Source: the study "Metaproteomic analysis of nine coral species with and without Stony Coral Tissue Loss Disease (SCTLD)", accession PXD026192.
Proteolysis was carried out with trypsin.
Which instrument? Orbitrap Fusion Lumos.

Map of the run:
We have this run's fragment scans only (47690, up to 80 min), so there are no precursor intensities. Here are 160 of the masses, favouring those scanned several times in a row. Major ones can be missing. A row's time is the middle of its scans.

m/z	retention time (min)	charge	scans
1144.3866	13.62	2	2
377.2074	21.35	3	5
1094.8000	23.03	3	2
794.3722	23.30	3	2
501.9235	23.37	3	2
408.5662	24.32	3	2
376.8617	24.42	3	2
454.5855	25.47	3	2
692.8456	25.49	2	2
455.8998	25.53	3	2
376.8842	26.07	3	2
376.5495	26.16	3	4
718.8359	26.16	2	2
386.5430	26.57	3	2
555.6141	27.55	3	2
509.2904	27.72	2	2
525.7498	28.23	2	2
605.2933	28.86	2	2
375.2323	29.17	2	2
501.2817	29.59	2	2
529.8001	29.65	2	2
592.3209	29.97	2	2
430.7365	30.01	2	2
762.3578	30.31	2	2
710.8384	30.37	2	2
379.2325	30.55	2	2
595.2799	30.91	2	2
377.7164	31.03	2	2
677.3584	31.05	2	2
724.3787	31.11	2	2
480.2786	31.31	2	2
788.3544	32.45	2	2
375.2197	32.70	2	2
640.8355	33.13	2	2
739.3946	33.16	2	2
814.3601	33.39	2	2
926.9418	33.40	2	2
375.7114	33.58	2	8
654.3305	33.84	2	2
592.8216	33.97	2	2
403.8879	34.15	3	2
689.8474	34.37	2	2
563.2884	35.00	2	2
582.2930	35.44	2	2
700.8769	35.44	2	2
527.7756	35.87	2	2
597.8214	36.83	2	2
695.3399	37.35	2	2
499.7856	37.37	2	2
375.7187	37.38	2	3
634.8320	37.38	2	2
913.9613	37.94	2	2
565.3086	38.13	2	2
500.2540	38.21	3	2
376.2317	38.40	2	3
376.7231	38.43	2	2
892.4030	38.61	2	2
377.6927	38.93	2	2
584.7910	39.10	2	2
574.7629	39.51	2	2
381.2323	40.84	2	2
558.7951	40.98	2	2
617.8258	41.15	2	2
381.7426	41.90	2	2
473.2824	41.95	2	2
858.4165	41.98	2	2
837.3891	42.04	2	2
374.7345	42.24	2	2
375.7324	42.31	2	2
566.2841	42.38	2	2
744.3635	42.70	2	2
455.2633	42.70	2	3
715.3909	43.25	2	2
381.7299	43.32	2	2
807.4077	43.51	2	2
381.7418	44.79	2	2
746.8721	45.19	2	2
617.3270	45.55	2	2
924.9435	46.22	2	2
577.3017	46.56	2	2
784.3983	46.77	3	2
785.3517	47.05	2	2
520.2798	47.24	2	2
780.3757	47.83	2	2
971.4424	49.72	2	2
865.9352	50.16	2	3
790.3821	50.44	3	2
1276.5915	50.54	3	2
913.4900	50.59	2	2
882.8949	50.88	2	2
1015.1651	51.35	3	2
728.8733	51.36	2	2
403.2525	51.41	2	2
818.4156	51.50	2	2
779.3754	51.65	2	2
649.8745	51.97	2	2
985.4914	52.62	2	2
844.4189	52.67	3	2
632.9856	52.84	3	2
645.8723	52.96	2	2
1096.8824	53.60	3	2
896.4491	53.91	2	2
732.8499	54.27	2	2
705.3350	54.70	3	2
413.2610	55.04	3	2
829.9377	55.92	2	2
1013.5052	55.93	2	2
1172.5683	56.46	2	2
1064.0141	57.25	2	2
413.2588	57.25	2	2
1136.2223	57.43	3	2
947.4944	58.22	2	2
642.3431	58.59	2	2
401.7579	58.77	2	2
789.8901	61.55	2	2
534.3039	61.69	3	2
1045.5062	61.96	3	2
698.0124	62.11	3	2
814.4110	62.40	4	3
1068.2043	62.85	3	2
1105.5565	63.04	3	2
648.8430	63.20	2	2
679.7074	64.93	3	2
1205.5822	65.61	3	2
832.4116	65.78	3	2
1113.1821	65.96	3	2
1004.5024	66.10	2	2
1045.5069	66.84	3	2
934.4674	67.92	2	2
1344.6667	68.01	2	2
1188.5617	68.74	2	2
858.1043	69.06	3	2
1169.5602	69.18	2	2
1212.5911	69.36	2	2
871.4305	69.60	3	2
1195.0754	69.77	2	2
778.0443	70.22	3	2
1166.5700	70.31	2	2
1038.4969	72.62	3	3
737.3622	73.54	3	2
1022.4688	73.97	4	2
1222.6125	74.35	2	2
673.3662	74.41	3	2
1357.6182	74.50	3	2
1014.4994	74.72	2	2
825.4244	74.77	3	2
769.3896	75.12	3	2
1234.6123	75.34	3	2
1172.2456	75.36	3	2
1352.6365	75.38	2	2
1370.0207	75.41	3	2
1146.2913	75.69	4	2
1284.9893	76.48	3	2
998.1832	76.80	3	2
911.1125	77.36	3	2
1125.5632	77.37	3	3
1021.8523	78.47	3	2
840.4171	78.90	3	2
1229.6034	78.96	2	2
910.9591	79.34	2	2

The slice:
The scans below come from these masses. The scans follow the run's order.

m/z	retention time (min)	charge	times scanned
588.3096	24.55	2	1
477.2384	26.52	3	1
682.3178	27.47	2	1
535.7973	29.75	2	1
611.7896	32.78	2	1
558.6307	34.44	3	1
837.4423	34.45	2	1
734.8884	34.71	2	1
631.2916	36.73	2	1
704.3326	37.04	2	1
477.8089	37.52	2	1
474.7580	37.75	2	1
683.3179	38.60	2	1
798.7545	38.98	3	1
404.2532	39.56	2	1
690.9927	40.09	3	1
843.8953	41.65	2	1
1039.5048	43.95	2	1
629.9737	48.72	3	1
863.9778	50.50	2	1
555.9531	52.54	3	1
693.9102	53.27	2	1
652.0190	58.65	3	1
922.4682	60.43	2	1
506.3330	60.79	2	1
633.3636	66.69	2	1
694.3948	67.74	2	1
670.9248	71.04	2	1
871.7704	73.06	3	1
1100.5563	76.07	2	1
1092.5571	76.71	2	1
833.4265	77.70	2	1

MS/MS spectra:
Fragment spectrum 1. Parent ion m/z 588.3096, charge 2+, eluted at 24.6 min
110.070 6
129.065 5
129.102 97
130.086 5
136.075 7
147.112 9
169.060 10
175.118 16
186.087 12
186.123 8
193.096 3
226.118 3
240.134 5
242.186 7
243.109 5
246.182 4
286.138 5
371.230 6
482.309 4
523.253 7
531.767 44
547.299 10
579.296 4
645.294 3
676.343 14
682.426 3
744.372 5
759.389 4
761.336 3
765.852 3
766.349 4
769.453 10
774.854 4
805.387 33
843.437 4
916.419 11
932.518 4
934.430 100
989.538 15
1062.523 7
Top candidate: IKEEEMQIR 0.99
Matched peaks: 175.118 = y1; 242.186 = b2; 371.230 = b3; 523.253 = y8-NH3^2+; 531.767 = y8^2+; 547.299 = y4; 579.296 = precursor-H2O^2+; 676.343 = y5; 805.387 = y6; 916.419 = y7-H2O; 934.430 = y7; 1062.523 = y8

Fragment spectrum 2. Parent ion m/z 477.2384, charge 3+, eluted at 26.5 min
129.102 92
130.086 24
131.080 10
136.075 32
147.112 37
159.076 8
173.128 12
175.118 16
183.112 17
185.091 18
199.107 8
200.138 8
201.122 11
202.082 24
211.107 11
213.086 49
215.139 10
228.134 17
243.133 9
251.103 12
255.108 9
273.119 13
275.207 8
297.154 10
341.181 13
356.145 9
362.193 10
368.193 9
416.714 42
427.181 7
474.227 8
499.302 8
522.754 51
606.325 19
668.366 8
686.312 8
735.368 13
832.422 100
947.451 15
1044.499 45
Top candidate: INSAPDPEEAMKK 0.99
Matched peaks: 129.102 = y1-H2O; 130.086 = y1-NH3; 131.080 = int. SA-CO; 147.112 = y1; 159.076 = int. SA; 185.091 = int. PD-CO; 200.138 = a2; 202.082 = int. NS; 211.107 = b2-NH3; 213.086 = int. PD; 228.134 = b2; 255.108 = int. NSA-H2O; 273.119 = int. NSA; 275.207 = y2; 297.154 = b3-H2O; 356.145 = int. PEE; 368.193 = y6^2+; 416.714 = y7^2+; 427.181 = int. PEEA; 474.227 = y8^2+; 522.754 = y9^2+; 606.325 = y5; 686.312 = int. PEEAMK; 735.368 = y6; 832.422 = y7; 947.451 = y8; 1044.499 = y9

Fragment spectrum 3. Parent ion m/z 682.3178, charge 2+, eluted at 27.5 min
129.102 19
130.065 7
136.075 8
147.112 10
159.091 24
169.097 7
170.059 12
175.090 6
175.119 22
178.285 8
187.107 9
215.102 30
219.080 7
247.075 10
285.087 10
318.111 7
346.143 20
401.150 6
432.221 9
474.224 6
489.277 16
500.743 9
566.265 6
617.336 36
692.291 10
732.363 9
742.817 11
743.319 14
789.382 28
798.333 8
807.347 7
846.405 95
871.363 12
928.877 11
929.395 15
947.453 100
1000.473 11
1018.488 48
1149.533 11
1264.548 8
Top candidate: VDMATGGDQGGSIR 0.99
Matched peaks: 175.119 = y1; 187.107 = a2; 215.102 = b2; 219.080 = int. DM-CO; 247.075 = int. DM; 318.111 = int. DMA; 346.143 = b3; 489.277 = y5; 500.743 = y11-H2O^2+; 566.265 = y12-H2O^2+; 617.336 = y6; 732.363 = y7; 789.382 = y8; 846.405 = y9; 947.453 = y10; 1000.473 = y11-H2O; 1018.488 = y11; 1149.533 = y12; 1264.548 = y13

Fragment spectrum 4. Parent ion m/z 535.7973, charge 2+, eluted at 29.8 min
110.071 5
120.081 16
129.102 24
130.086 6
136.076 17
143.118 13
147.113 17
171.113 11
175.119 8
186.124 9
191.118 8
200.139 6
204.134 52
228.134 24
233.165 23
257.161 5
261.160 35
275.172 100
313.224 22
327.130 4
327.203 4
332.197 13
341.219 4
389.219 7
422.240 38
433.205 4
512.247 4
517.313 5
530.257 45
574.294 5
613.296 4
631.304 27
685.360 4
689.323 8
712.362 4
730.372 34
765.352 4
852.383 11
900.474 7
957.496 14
Top candidate: LGGIVTPNDGK 0.99
Matched peaks: 129.102 = y1-H2O; 130.086 = y1-NH3; 143.118 = a2; 147.113 = y1; 171.113 = b2; 186.124 = y2-H2O; 200.139 = a3; 204.134 = y2; 228.134 = b3; 313.224 = a4; 327.130 = int. PND; 327.203 = int. GGIV; 341.219 = b4; 433.205 = y4; 512.247 = y5-H2O; 530.257 = y5; 613.296 = y6-H2O; 631.304 = y6; 712.362 = y7-H2O; 730.372 = y7; 900.474 = y9; 957.496 = y10

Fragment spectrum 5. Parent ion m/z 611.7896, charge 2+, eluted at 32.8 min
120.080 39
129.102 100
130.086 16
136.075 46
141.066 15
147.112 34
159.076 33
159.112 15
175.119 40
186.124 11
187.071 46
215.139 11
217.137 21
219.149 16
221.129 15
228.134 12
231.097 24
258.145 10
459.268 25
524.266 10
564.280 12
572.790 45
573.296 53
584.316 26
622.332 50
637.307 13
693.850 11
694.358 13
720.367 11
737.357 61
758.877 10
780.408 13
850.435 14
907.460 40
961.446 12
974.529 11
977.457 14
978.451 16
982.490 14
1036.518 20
Top candidate: GEEGLDYGGVAR 0.99
Matched peaks: 136.075 = Imm-Y; 159.076 = a2; 175.119 = y1; 187.071 = b2; 228.134 = int. GVA; 459.268 = y5; 622.332 = y6; 737.357 = y7; 850.435 = y8; 907.460 = y9; 1036.518 = y10

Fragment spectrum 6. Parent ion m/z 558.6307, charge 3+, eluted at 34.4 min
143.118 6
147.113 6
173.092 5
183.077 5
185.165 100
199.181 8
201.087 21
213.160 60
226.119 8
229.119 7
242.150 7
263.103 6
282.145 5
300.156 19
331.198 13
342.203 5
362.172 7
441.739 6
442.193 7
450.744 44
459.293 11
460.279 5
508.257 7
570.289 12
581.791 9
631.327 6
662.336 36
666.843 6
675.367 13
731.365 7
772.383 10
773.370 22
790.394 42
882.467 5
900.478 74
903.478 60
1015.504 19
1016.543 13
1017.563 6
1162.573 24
Top candidate: LVEAVFDPQTDKPSK 0.99
Matched peaks: 147.113 = y1; 173.092 = int. EA-CO; 183.077 = int. EA-H2O; 185.165 = a2; 201.087 = int. EA; 213.160 = b2; 226.119 = int. PQ; 229.119 = int. VE; 263.103 = int. FD; 282.145 = int. VEA-H2O; 300.156 = int. VEA; 331.198 = y3; 342.203 = b3; 362.172 = int. VFD; 441.739 = y8-H2O^2+; 442.193 = int. DPQT; 450.744 = y8^2+; 459.293 = y4; 508.257 = y9^2+; 570.289 = int. PQTDK; 581.791 = y10^2+; 631.327 = y11^2+; 666.843 = y12^2+; 675.367 = y6; 731.365 = y13^2+; 772.383 = y14-NH3^2+; 882.467 = y8-H2O; 900.478 = y8; 1015.504 = y9; 1162.573 = y10

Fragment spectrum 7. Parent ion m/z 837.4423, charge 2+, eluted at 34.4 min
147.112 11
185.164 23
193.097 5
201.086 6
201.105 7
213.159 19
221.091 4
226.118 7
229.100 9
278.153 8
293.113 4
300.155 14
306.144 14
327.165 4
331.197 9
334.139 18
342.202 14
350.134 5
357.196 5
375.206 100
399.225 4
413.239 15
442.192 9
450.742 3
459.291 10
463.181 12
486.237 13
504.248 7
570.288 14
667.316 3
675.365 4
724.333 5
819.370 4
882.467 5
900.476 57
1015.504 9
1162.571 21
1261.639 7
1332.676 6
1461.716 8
The same neutral mass as scan 6, in a different charge state and at about the same time. Shared peaks include scan 6's y1, y3, y4, y6, y8, y8^2+, y9 and y10.
Top candidate: LVEAVFDPQTDKPSK 0.99
Matched peaks: 147.112 = y1; 185.164 = a2; 201.086 = int. EA; 213.159 = b2; 226.118 = int. PQ; 300.155 = int. VEA; 327.165 = int. PQT; 331.197 = y3; 342.202 = b3; 399.225 = int. VEAV; 413.239 = b4; 442.192 = int. DPQT; 450.742 = y8^2+; 459.291 = y4; 570.288 = int. PQTDK; 675.365 = y6; 882.467 = y8-H2O; 900.476 = y8; 1015.504 = y9; 1162.571 = y10; 1261.639 = y11; 1332.676 = y12; 1461.716 = y13

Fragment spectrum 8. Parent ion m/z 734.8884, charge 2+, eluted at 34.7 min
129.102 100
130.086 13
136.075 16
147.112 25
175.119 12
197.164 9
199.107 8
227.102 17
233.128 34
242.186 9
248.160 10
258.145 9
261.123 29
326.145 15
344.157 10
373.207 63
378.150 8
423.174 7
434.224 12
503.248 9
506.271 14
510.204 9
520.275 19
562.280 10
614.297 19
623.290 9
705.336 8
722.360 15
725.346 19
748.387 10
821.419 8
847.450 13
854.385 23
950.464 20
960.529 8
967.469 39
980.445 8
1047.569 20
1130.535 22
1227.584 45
Top candidate: KLPYIEYQGETK 0.99
Matched peaks: 129.102 = y1-H2O; 130.086 = y1-NH3; 136.075 = Imm-Y; 147.112 = y1; 242.186 = b2; 248.160 = y2; 434.224 = y4; 503.248 = int. PYIE; 562.280 = y5; 614.297 = y10^2+; 725.346 = y6; 854.385 = y7; 967.469 = y8; 1130.535 = y9; 1227.584 = y10

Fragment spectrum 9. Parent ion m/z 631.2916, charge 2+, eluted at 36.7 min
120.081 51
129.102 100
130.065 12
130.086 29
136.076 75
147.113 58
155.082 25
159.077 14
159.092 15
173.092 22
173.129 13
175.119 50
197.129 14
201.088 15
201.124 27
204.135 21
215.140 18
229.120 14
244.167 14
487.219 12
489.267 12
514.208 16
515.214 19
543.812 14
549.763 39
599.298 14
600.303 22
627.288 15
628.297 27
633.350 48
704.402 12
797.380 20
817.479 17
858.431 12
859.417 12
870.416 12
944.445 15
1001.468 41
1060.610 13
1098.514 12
Top candidate: YPGFTYEAEGK 0.99
Matched peaks: 120.081 = Imm-F; 129.102 = y1-H2O; 130.086 = y1-NH3; 136.076 = Imm-Y; 147.113 = y1; 204.135 = y2; 549.763 = y10^2+; 797.380 = y7; 944.445 = y8; 1001.468 = y9; 1098.514 = y10

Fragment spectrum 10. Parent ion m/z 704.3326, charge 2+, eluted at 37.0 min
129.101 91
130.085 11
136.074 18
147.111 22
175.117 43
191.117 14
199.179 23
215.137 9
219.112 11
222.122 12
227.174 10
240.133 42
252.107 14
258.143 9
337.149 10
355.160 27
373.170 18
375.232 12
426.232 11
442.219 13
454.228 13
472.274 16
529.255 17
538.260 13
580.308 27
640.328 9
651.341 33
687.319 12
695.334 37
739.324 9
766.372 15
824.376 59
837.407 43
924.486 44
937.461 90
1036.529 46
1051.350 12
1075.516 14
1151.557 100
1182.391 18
Top candidate: AFNHTADFETVR 0.90
Matched peaks: 175.117 = y1; 191.117 = a2; 219.112 = b2; 375.232 = y3; 529.255 = y9-H2O^2+; 538.260 = y9^2+; 651.341 = y5; 695.334 = precursor-H2O^2+; 739.324 = b7-H2O; 766.372 = y6; 837.407 = y7; 1075.516 = y9

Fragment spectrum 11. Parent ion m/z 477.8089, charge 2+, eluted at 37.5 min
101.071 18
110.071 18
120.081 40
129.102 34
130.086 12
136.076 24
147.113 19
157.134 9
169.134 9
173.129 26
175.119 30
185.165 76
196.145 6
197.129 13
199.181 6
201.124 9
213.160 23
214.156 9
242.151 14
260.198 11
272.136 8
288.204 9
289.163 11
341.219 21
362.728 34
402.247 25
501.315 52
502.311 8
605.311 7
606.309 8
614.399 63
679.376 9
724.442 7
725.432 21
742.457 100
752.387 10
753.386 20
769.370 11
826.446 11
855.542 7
Top candidate: VIQIVINR 0.99
Matched peaks: 101.071 = Imm-Q; 175.119 = y1; 185.165 = a2; 213.160 = b2; 214.156 = int. IQ-CO; 242.151 = int. IQ; 272.136 = y2-NH3; 289.163 = y2; 341.219 = b3; 402.247 = y3; 501.315 = y4; 614.399 = y5; 725.432 = y6-NH3; 742.457 = y6; 855.542 = y7

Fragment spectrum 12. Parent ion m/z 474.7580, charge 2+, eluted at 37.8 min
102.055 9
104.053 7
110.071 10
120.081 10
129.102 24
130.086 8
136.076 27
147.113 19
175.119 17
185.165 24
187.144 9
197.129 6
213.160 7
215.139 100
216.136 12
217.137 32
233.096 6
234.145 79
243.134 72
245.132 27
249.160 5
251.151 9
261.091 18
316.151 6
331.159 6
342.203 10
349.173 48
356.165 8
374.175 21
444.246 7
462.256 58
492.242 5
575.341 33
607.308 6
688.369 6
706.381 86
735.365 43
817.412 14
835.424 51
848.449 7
Top candidate: IEMILDSK 0.99
Matched peaks: 102.055 = Imm-E; 104.053 = Imm-M; 129.102 = y1-H2O; 130.086 = y1-NH3; 147.113 = y1; 215.139 = a2; 216.136 = y2-H2O; 217.137 = int. MI-CO; 233.096 = int. EM-CO; 234.145 = y2; 243.134 = b2; 245.132 = int. MI; 261.091 = int. EM; 316.151 = int. LDS; 331.159 = y3-H2O; 342.203 = int. ILD; 349.173 = y3; 356.165 = b3-H2O; 374.175 = b3; 444.246 = y4-H2O; 462.256 = y4; 575.341 = y5; 688.369 = y6-H2O; 706.381 = y6; 817.412 = y7-H2O; 835.424 = y7

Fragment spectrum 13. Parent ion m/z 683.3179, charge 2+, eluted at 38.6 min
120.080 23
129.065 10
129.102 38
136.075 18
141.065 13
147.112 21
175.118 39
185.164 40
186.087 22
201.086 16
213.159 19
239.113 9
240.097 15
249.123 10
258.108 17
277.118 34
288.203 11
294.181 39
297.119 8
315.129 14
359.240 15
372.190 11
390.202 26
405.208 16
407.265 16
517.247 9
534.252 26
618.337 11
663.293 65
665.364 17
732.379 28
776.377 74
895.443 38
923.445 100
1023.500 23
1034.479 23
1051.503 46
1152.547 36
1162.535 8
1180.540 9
Top candidate: GGAEQFIEETER 0.99
Matched peaks: 120.080 = Imm-F; 129.065 = int. GA; 175.118 = y1; 186.087 = b3; 201.086 = int. AE; 240.097 = int. EQ-H2O; 258.108 = int. EQ; 297.119 = b4-H2O; 315.129 = b4; 372.190 = int. FIE-H2O; 390.202 = int. FIE; 405.208 = y3; 517.247 = y8-H2O^2+; 534.252 = y4; 663.293 = y5; 776.377 = y6; 923.445 = y7; 1034.479 = y8-NH3; 1051.503 = y8; 1162.535 = y9-H2O; 1180.540 = y9

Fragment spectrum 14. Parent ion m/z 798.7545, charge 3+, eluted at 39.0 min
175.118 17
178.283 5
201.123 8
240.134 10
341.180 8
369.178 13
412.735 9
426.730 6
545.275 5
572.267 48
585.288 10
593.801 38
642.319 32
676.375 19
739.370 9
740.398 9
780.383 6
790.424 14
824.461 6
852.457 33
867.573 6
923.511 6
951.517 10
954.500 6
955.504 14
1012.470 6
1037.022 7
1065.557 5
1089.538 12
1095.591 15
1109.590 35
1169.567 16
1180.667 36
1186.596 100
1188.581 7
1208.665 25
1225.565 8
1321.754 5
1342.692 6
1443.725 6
Top candidate: IQREDPLVTGVPGNQNPFKER 0.99
Matched peaks: 175.118 = y1; 201.123 = int. VT; 426.730 = b7^2+; 545.275 = y9^2+; 585.288 = y10-NH3^2+; 593.801 = y10^2+; 642.319 = b5; 676.375 = y5; 739.370 = b6; 790.424 = y6; 824.461 = a7; 852.457 = b7; 951.517 = b8; 1089.538 = y9; 1109.590 = b10; 1169.567 = y10-NH3; 1180.667 = a11; 1186.596 = y10; 1208.665 = b11; 1342.692 = y12; 1443.725 = y13

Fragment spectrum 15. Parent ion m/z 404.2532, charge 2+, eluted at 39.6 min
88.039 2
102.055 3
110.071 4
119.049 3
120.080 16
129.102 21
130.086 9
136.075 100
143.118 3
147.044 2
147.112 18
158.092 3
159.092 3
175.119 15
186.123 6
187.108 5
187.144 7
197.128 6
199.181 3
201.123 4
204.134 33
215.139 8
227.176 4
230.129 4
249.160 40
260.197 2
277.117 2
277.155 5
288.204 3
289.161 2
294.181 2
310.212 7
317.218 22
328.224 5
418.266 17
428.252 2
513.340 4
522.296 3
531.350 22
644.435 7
Top candidate: YLLTLGK 0.95
Matched peaks: 129.102 = y1-H2O; 130.086 = y1-NH3; 136.075 = Imm-Y; 147.112 = y1; 186.123 = y2-H2O; 187.108 = y2-NH3; 187.144 = int. LT-CO; 197.128 = int. LT-H2O; 199.181 = int. LL-CO; 201.123 = y4-NH3^2+; 204.134 = y2; 215.139 = int. LT; 227.176 = int. LL; 249.160 = a2; 277.155 = b2; 310.212 = int. LLT-H2O; 317.218 = y3; 328.224 = int. LLT; 418.266 = y4; 513.340 = y5-H2O; 531.350 = y5; 644.435 = y6

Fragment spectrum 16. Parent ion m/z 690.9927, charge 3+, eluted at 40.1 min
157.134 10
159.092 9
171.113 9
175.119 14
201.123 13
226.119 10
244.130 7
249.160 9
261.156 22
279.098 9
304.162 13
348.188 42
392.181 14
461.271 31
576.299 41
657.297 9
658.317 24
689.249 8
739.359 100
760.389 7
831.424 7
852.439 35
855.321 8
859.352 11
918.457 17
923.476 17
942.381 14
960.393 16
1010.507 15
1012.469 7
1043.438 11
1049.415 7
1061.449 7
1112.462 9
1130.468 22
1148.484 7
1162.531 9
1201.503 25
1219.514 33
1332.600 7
Top candidate: GLYGEHSDTTSAIYDISNK 0.99
Matched peaks: 171.113 = b2; 201.123 = int. IS; 244.130 = y2-NH3; 261.156 = y2; 279.098 = int. YD; 348.188 = y3; 392.181 = int. IYD; 461.271 = y4; 576.299 = y5; 657.297 = b6; 739.359 = y6; 852.439 = y7; 859.352 = b8; 923.476 = y8; 942.381 = b9-H2O; 960.393 = b9; 1010.507 = y9; 1043.438 = b10-H2O; 1061.449 = b10; 1130.468 = b11-H2O; 1148.484 = b11; 1201.503 = b12-H2O; 1219.514 = b12; 1332.600 = b13

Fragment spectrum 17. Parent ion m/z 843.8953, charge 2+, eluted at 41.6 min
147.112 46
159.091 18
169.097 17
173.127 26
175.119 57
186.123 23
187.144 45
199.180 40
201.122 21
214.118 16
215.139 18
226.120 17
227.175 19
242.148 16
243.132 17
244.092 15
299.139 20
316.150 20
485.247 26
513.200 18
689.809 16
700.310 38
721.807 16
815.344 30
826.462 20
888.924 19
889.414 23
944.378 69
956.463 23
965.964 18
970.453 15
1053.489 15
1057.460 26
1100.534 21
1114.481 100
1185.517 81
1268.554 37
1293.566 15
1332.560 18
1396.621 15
Top candidate: LLQM[Oxidation]AGIEDCYTSAR 0.99
Matched peaks: 175.119 = y1; 199.180 = a2; 215.139 = int. IE-CO; 227.175 = b2; 242.148 = int. LQ; 243.132 = int. IE; 485.247 = b4-NH3; 700.310 = y6; 721.807 = y13-H2O^2+; 944.378 = y8; 970.453 = b9-NH3; 1057.460 = y9; 1114.481 = y10; 1185.517 = y11; 1268.554 = y12-CH4SO; 1332.560 = y12; 1396.621 = y13-CH4SO

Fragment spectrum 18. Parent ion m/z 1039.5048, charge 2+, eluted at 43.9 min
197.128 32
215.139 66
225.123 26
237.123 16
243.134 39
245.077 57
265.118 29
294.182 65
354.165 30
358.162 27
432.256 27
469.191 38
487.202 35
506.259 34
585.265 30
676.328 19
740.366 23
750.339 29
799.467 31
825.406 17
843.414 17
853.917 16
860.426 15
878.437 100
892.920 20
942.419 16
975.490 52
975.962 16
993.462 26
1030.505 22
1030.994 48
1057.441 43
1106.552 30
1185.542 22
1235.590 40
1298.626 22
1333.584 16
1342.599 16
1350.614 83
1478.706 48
Top candidate: ELEDLKDEIDSREPDFK 0.99
Matched peaks: 215.139 = a2; 225.123 = b2-H2O; 243.134 = b2; 245.077 = int. ED; 294.182 = y2; 354.165 = b3-H2O; 358.162 = int. LED; 469.191 = b4-H2O; 487.202 = b4; 506.259 = y4; 825.406 = b7-H2O; 843.414 = b7; 853.917 = y14^2+; 860.426 = y7-H2O; 878.437 = y7; 892.920 = b15^2+; 993.462 = y8; 1030.505 = precursor-H2O^2+; 1030.994 = precursor-NH3^2+; 1106.552 = y9; 1235.590 = y10; 1333.584 = y11-NH3; 1350.614 = y11; 1478.706 = y12

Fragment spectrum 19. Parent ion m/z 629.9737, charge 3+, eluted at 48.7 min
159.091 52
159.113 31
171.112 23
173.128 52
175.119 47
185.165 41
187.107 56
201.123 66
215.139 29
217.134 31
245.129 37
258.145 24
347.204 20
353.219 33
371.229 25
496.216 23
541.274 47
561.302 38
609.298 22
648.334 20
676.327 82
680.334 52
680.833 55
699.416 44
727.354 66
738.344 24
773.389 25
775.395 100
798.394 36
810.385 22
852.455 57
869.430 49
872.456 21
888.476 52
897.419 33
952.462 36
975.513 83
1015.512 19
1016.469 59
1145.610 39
Top candidate: ISVNDPFVM[Oxidation]AAWGEAHK 0.99
Matched peaks: 159.091 = Imm-W; 173.128 = a2; 201.123 = b2; 541.274 = y5; 609.298 = b6-NH3; 648.334 = y12-CH4SO^2+; 680.334 = y12^2+; 680.833 = y12^2+ iso1; 727.354 = y6; 773.389 = b7; 798.394 = y7; 869.430 = y8; 872.456 = b8; 952.462 = y9-CH4SO; 1016.469 = y9

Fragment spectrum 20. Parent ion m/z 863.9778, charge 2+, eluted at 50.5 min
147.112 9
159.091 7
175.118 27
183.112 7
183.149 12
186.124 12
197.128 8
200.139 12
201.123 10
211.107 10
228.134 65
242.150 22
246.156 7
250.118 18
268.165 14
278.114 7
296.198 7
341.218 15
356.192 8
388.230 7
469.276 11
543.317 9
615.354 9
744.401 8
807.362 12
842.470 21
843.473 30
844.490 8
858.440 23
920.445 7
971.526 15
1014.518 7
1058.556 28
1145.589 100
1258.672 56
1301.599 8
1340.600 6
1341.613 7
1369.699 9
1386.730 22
Top candidate: LNIQISSLNENLAAAR 0.99
Matched peaks: 175.118 = y1; 183.112 = int. IS-H2O; 200.139 = a2; 201.123 = int. IS; 211.107 = b2-NH3; 228.134 = b2; 242.150 = int. IQ; 246.156 = y2; 341.218 = b3; 356.192 = int. NIQ; 388.230 = y4; 469.276 = b4; 615.354 = y6; 744.401 = y7; 858.440 = y8; 971.526 = y9; 1058.556 = y10; 1145.589 = y11; 1258.672 = y12; 1369.699 = y13-NH3; 1386.730 = y13

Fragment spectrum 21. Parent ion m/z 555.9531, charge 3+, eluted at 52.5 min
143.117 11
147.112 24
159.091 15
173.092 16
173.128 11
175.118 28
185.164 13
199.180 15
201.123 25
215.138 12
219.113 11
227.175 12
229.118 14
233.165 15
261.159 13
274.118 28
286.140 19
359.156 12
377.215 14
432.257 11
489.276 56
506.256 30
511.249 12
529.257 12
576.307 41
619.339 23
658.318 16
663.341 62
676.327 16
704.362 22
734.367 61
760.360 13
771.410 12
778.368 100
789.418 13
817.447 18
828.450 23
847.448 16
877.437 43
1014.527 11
Top candidate: ATADVAFIVDSSGSIGR 0.99
Matched peaks: 173.092 = b2; 173.128 = int. SI-CO; 175.118 = y1; 201.123 = int. SI; 219.113 = int. AF; 233.165 = int. FI-CO; 261.159 = int. FI; 286.140 = int. ADV; 359.156 = b4; 432.257 = y4; 489.276 = y5; 511.249 = b6-H2O; 529.257 = b6; 576.307 = y6; 658.318 = b7-H2O; 663.341 = y7; 676.327 = b7; 760.360 = y8-H2O; 771.410 = b8-H2O; 778.368 = y8; 789.418 = b8; 877.437 = y9

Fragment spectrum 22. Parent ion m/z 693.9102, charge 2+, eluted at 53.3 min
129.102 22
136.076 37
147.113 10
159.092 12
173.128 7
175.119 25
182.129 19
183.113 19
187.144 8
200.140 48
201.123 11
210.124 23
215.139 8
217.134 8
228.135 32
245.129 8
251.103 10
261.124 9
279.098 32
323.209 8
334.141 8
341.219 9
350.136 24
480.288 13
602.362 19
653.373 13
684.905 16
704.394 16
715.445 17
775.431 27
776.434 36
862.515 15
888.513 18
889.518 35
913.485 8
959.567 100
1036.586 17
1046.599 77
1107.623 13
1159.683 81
Top candidate: no reliable match

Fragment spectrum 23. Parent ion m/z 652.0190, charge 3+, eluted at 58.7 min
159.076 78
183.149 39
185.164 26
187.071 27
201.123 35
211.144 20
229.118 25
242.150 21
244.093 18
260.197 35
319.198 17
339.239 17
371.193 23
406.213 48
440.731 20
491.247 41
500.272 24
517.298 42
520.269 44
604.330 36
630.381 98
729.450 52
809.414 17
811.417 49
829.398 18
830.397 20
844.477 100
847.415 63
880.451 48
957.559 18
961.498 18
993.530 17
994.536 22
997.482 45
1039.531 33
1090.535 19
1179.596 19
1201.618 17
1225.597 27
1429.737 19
Top candidate: unassigned

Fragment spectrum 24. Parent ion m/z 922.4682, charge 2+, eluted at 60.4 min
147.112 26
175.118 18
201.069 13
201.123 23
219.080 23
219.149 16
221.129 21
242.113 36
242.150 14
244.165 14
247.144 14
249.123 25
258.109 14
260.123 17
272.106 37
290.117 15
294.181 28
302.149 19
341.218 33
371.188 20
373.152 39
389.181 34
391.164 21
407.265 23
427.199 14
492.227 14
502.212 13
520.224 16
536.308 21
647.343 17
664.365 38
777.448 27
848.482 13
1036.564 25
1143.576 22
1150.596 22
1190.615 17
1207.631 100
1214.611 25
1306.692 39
Top candidate: MSATFVGNSTAIQELFK 0.99
Matched peaks: 147.112 = y1; 201.069 = b2-H2O; 219.080 = b2; 219.149 = int. FV-CO; 221.129 = int. TF-CO; 242.113 = int. SAT-H2O; 242.150 = int. IQ; 247.144 = int. FV; 249.123 = int. TF; 258.109 = int. QE; 260.123 = int. SAT; 272.106 = b3-H2O; 290.117 = b3; 294.181 = y2; 373.152 = b4-H2O; 391.164 = b4; 407.265 = y3; 520.224 = b5-H2O; 536.308 = y4; 647.343 = y5-NH3; 664.365 = y5; 777.448 = y6; 848.482 = y7; 1036.564 = y9; 1150.596 = y10; 1190.615 = y11-NH3; 1207.631 = y11; 1306.692 = y12

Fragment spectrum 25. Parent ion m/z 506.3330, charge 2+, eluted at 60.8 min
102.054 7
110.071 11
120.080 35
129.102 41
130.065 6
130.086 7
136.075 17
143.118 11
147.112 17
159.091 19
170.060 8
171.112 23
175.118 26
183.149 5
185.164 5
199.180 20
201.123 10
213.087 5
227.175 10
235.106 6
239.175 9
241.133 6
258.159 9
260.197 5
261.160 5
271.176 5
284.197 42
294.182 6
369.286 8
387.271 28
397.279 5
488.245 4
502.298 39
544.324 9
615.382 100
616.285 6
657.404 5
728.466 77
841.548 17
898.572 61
Top candidate: LGLLLDVLR 0.99
Matched peaks: 143.118 = a2; 171.112 = b2; 175.118 = y1; 199.180 = int. LL-CO; 227.175 = int. LL; 271.176 = y2-NH3; 284.197 = b3; 369.286 = a4; 387.271 = y3; 397.279 = b4; 502.298 = y4; 615.382 = y5; 728.466 = y6; 841.548 = y7; 898.572 = y8

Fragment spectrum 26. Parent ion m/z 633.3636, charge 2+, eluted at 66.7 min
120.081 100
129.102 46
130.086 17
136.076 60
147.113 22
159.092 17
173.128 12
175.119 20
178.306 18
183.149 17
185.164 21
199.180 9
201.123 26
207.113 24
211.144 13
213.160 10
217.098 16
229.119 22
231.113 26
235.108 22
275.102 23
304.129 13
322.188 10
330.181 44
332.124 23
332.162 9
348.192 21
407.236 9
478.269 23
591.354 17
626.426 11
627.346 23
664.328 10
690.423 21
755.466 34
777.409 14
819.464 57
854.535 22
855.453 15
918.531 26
Top candidate: FSLVEVIAM[Oxidation]IK 0.99
Matched peaks: 120.081 = Imm-F; 129.102 = y1-H2O; 130.086 = y1-NH3; 147.113 = y1; 173.128 = int. SL-CO; 185.164 = int. LV-CO; 201.123 = int. SL; 207.113 = a2; 213.160 = int. LV; 217.098 = b2-H2O; 229.119 = int. VE; 235.108 = b2; 330.181 = b3-H2O; 332.162 = int. IAM[Oxidation]; 348.192 = b3; 407.236 = y3; 478.269 = y4; 591.354 = y5; 626.426 = y6-CH4SO; 690.423 = y6; 755.466 = y7-CH4SO; 819.464 = y7; 854.535 = y8-CH4SO; 918.531 = y8

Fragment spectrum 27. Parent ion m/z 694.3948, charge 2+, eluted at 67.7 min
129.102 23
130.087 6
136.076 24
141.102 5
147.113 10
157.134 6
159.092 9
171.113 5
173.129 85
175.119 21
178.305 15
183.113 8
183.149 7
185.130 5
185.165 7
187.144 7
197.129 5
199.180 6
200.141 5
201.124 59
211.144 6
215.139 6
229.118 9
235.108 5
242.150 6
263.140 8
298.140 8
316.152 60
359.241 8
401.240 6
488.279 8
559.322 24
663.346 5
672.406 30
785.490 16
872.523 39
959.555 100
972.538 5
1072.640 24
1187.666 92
Top candidate: TVDISSLLAEAIR 0.99
Matched peaks: 157.134 = int. LA-CO; 173.129 = a2; 175.119 = y1; 183.113 = b2-H2O; 185.130 = int. LA; 201.124 = b2; 229.118 = int. DI; 298.140 = b3-H2O; 316.152 = b3; 359.241 = y3; 401.240 = int. ISSL; 559.322 = y5; 672.406 = y6; 785.490 = y7; 872.523 = y8; 959.555 = y9; 1072.640 = y10; 1187.666 = y11

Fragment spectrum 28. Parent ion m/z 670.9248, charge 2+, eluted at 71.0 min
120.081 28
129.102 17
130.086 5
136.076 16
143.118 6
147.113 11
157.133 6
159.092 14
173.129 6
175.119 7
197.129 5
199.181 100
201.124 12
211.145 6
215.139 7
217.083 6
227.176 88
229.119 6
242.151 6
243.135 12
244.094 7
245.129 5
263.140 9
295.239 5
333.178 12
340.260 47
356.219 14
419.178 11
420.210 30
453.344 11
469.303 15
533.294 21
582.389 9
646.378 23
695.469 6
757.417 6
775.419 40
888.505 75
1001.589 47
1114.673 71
Top candidate: LILLLEILSGEK 0.99
Matched peaks: 129.102 = y1-H2O; 130.086 = y1-NH3; 147.113 = y1; 173.129 = int. LS-CO; 199.181 = a2; 201.124 = int. LS; 215.139 = int. LE-CO; 227.176 = b2; 243.135 = int. LE; 333.178 = y3; 340.260 = b3; 356.219 = int. LLE; 420.210 = y4; 453.344 = b4; 469.303 = int. LLLE; 533.294 = y5; 646.378 = y6; 695.469 = b6; 757.417 = y7-H2O; 775.419 = y7; 888.505 = y8; 1001.589 = y9; 1114.673 = y10

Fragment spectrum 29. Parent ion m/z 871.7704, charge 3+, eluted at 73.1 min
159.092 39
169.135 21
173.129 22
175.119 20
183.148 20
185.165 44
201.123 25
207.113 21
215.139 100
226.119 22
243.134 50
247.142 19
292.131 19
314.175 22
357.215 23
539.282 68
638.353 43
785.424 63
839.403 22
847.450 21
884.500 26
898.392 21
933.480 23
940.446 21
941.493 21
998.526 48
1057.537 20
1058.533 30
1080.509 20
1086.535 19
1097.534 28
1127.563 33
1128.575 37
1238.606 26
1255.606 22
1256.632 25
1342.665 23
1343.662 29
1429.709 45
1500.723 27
Top candidate: GVN[Deamidated]EAELREIASSQENVFVSASFK with an M+1 precursor 0.70; or GVNEAELREIASSQENVFVSASFK with an M+2 precursor 0.20
Deamidation and a 13C precursor both add about 1 Da.
Matched peaks for the first candidate: 539.282 = y5; 638.353 = y6; 785.424 = y7; 884.500 = y8; 998.526 = y9; 1127.563 = y10; 1128.575 = y10 iso1; 1238.606 = y11-NH3; 1342.665 = y12; 1343.662 = y12 iso1; 1429.709 = y13; 1500.723 = y14

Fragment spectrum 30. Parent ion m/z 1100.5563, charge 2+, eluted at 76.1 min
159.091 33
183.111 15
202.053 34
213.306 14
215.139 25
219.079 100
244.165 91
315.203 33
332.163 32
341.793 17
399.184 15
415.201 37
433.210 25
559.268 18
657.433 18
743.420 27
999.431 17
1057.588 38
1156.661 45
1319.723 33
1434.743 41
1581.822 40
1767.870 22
Top candidate: AM[Oxidation]LTWFDYVNTVLSDLAPK 0.99
Matched peaks: 159.091 = Imm-W; 215.139 = int. LT; 219.079 = b2; 244.165 = y2; 315.203 = y3; 332.163 = b3; 415.201 = b4-H2O; 433.210 = b4; 743.420 = y7; 1057.588 = y10; 1156.661 = y11; 1319.723 = y12; 1434.743 = y13; 1581.822 = y14; 1767.870 = y15

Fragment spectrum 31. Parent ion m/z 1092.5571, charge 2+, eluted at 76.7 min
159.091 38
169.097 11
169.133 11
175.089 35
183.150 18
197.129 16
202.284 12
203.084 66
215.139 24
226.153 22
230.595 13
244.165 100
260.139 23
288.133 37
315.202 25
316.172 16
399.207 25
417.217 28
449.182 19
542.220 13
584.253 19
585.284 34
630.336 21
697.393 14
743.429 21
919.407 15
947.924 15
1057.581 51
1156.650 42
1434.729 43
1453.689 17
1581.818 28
Relative to scan 30, this peptide measures about 16.00 Da lighter. Recurring here: that scan's y2, y3, y7, y10, y11, y13 and y14. Shifted by that mass: that scan's b2 to 203.084, b3 to 316.172, b4 to 417.217.
Top candidate: AMLTWFDYVNTVLSDLAPK 0.99
Matched peaks: 159.091 = Imm-W; 169.097 = int. AP; 175.089 = a2; 197.129 = int. LT-H2O; 203.084 = b2; 215.139 = int. LT; 226.153 = y2-H2O; 244.165 = y2; 260.139 = int. TW-CO; 288.133 = int. TW; 315.202 = y3; 316.172 = b3; 399.207 = b4-H2O; 417.217 = b4; 449.182 = int. WFD; 585.284 = b5-H2O; 630.336 = y6; 743.429 = y7; 1057.581 = y10; 1156.650 = y11; 1434.729 = y13; 1581.818 = y14

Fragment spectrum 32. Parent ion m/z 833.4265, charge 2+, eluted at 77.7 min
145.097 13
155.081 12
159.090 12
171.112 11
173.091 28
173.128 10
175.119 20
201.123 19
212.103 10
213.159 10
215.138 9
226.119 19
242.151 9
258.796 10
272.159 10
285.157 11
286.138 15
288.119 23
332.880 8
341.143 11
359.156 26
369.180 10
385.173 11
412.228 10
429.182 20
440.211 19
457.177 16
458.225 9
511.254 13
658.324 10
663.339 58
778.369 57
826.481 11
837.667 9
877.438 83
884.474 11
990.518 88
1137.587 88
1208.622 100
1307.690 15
Same neutral mass as scan 21, in a different charge state, but 25 min later. The peaks in common include that scan's b2, b4, y1, y7, y8 and y9.
Top candidate: ATADVAFIVDSSGSIGR 0.99
Matched peaks: 145.097 = a2; 155.081 = b2-H2O; 171.112 = int. VA; 173.091 = b2; 173.128 = int. SI-CO; 175.119 = y1; 201.123 = int. SI; 213.159 = int. IV; 226.119 = b3-H2O; 286.138 = int. ADV; 288.119 = int. TAD; 341.143 = b4-H2O; 359.156 = b4; 440.211 = b5-H2O; 458.225 = b5; 511.254 = b6-H2O; 658.324 = b7-H2O; 663.339 = y7; 778.369 = y8; 877.438 = y9; 990.518 = y10; 1137.587 = y11; 1208.622 = y12; 1307.690 = y13

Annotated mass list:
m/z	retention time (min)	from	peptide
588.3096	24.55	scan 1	IKEEEMQIR
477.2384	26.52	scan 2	INSAPDPEEAMKK
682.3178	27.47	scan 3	VDMATGGDQGGSIR
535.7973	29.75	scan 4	LGGIVTPNDGK
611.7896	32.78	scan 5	GEEGLDYGGVAR
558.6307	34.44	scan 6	LVEAVFDPQTDKPSK
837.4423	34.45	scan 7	LVEAVFDPQTDKPSK
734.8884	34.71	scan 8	KLPYIEYQGETK
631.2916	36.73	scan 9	YPGFTYEAEGK
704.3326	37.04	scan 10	AFNHTADFETVR
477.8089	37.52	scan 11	VIQIVINR
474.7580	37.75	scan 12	IEMILDSK
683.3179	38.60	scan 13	GGAEQFIEETER
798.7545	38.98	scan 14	IQREDPLVTGVPGNQNPFKER
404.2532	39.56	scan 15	YLLTLGK
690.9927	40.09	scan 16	GLYGEHSDTTSAIYDISNK
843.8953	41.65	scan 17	LLQM[Oxidation]AGIEDCYTSAR
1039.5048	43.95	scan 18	ELEDLKDEIDSREPDFK
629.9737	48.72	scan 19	ISVNDPFVM[Oxidation]AAWGEAHK
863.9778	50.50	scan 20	LNIQISSLNENLAAAR
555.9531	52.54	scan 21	ATADVAFIVDSSGSIGR
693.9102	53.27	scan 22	unassigned
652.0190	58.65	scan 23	unassigned
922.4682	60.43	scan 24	MSATFVGNSTAIQELFK
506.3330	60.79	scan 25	LGLLLDVLR
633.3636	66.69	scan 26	FSLVEVIAM[Oxidation]IK
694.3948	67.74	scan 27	TVDISSLLAEAIR
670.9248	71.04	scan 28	LILLLEILSGEK
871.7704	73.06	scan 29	GVN[Deamidated]EAELREIASSQENVFVSASFK with an M+1 precursor (uncertain)
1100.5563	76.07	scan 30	AM[Oxidation]LTWFDYVNTVLSDLAPK
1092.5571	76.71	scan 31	AMLTWFDYVNTVLSDLAPK
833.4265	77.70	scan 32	ATADVAFIVDSSGSIGR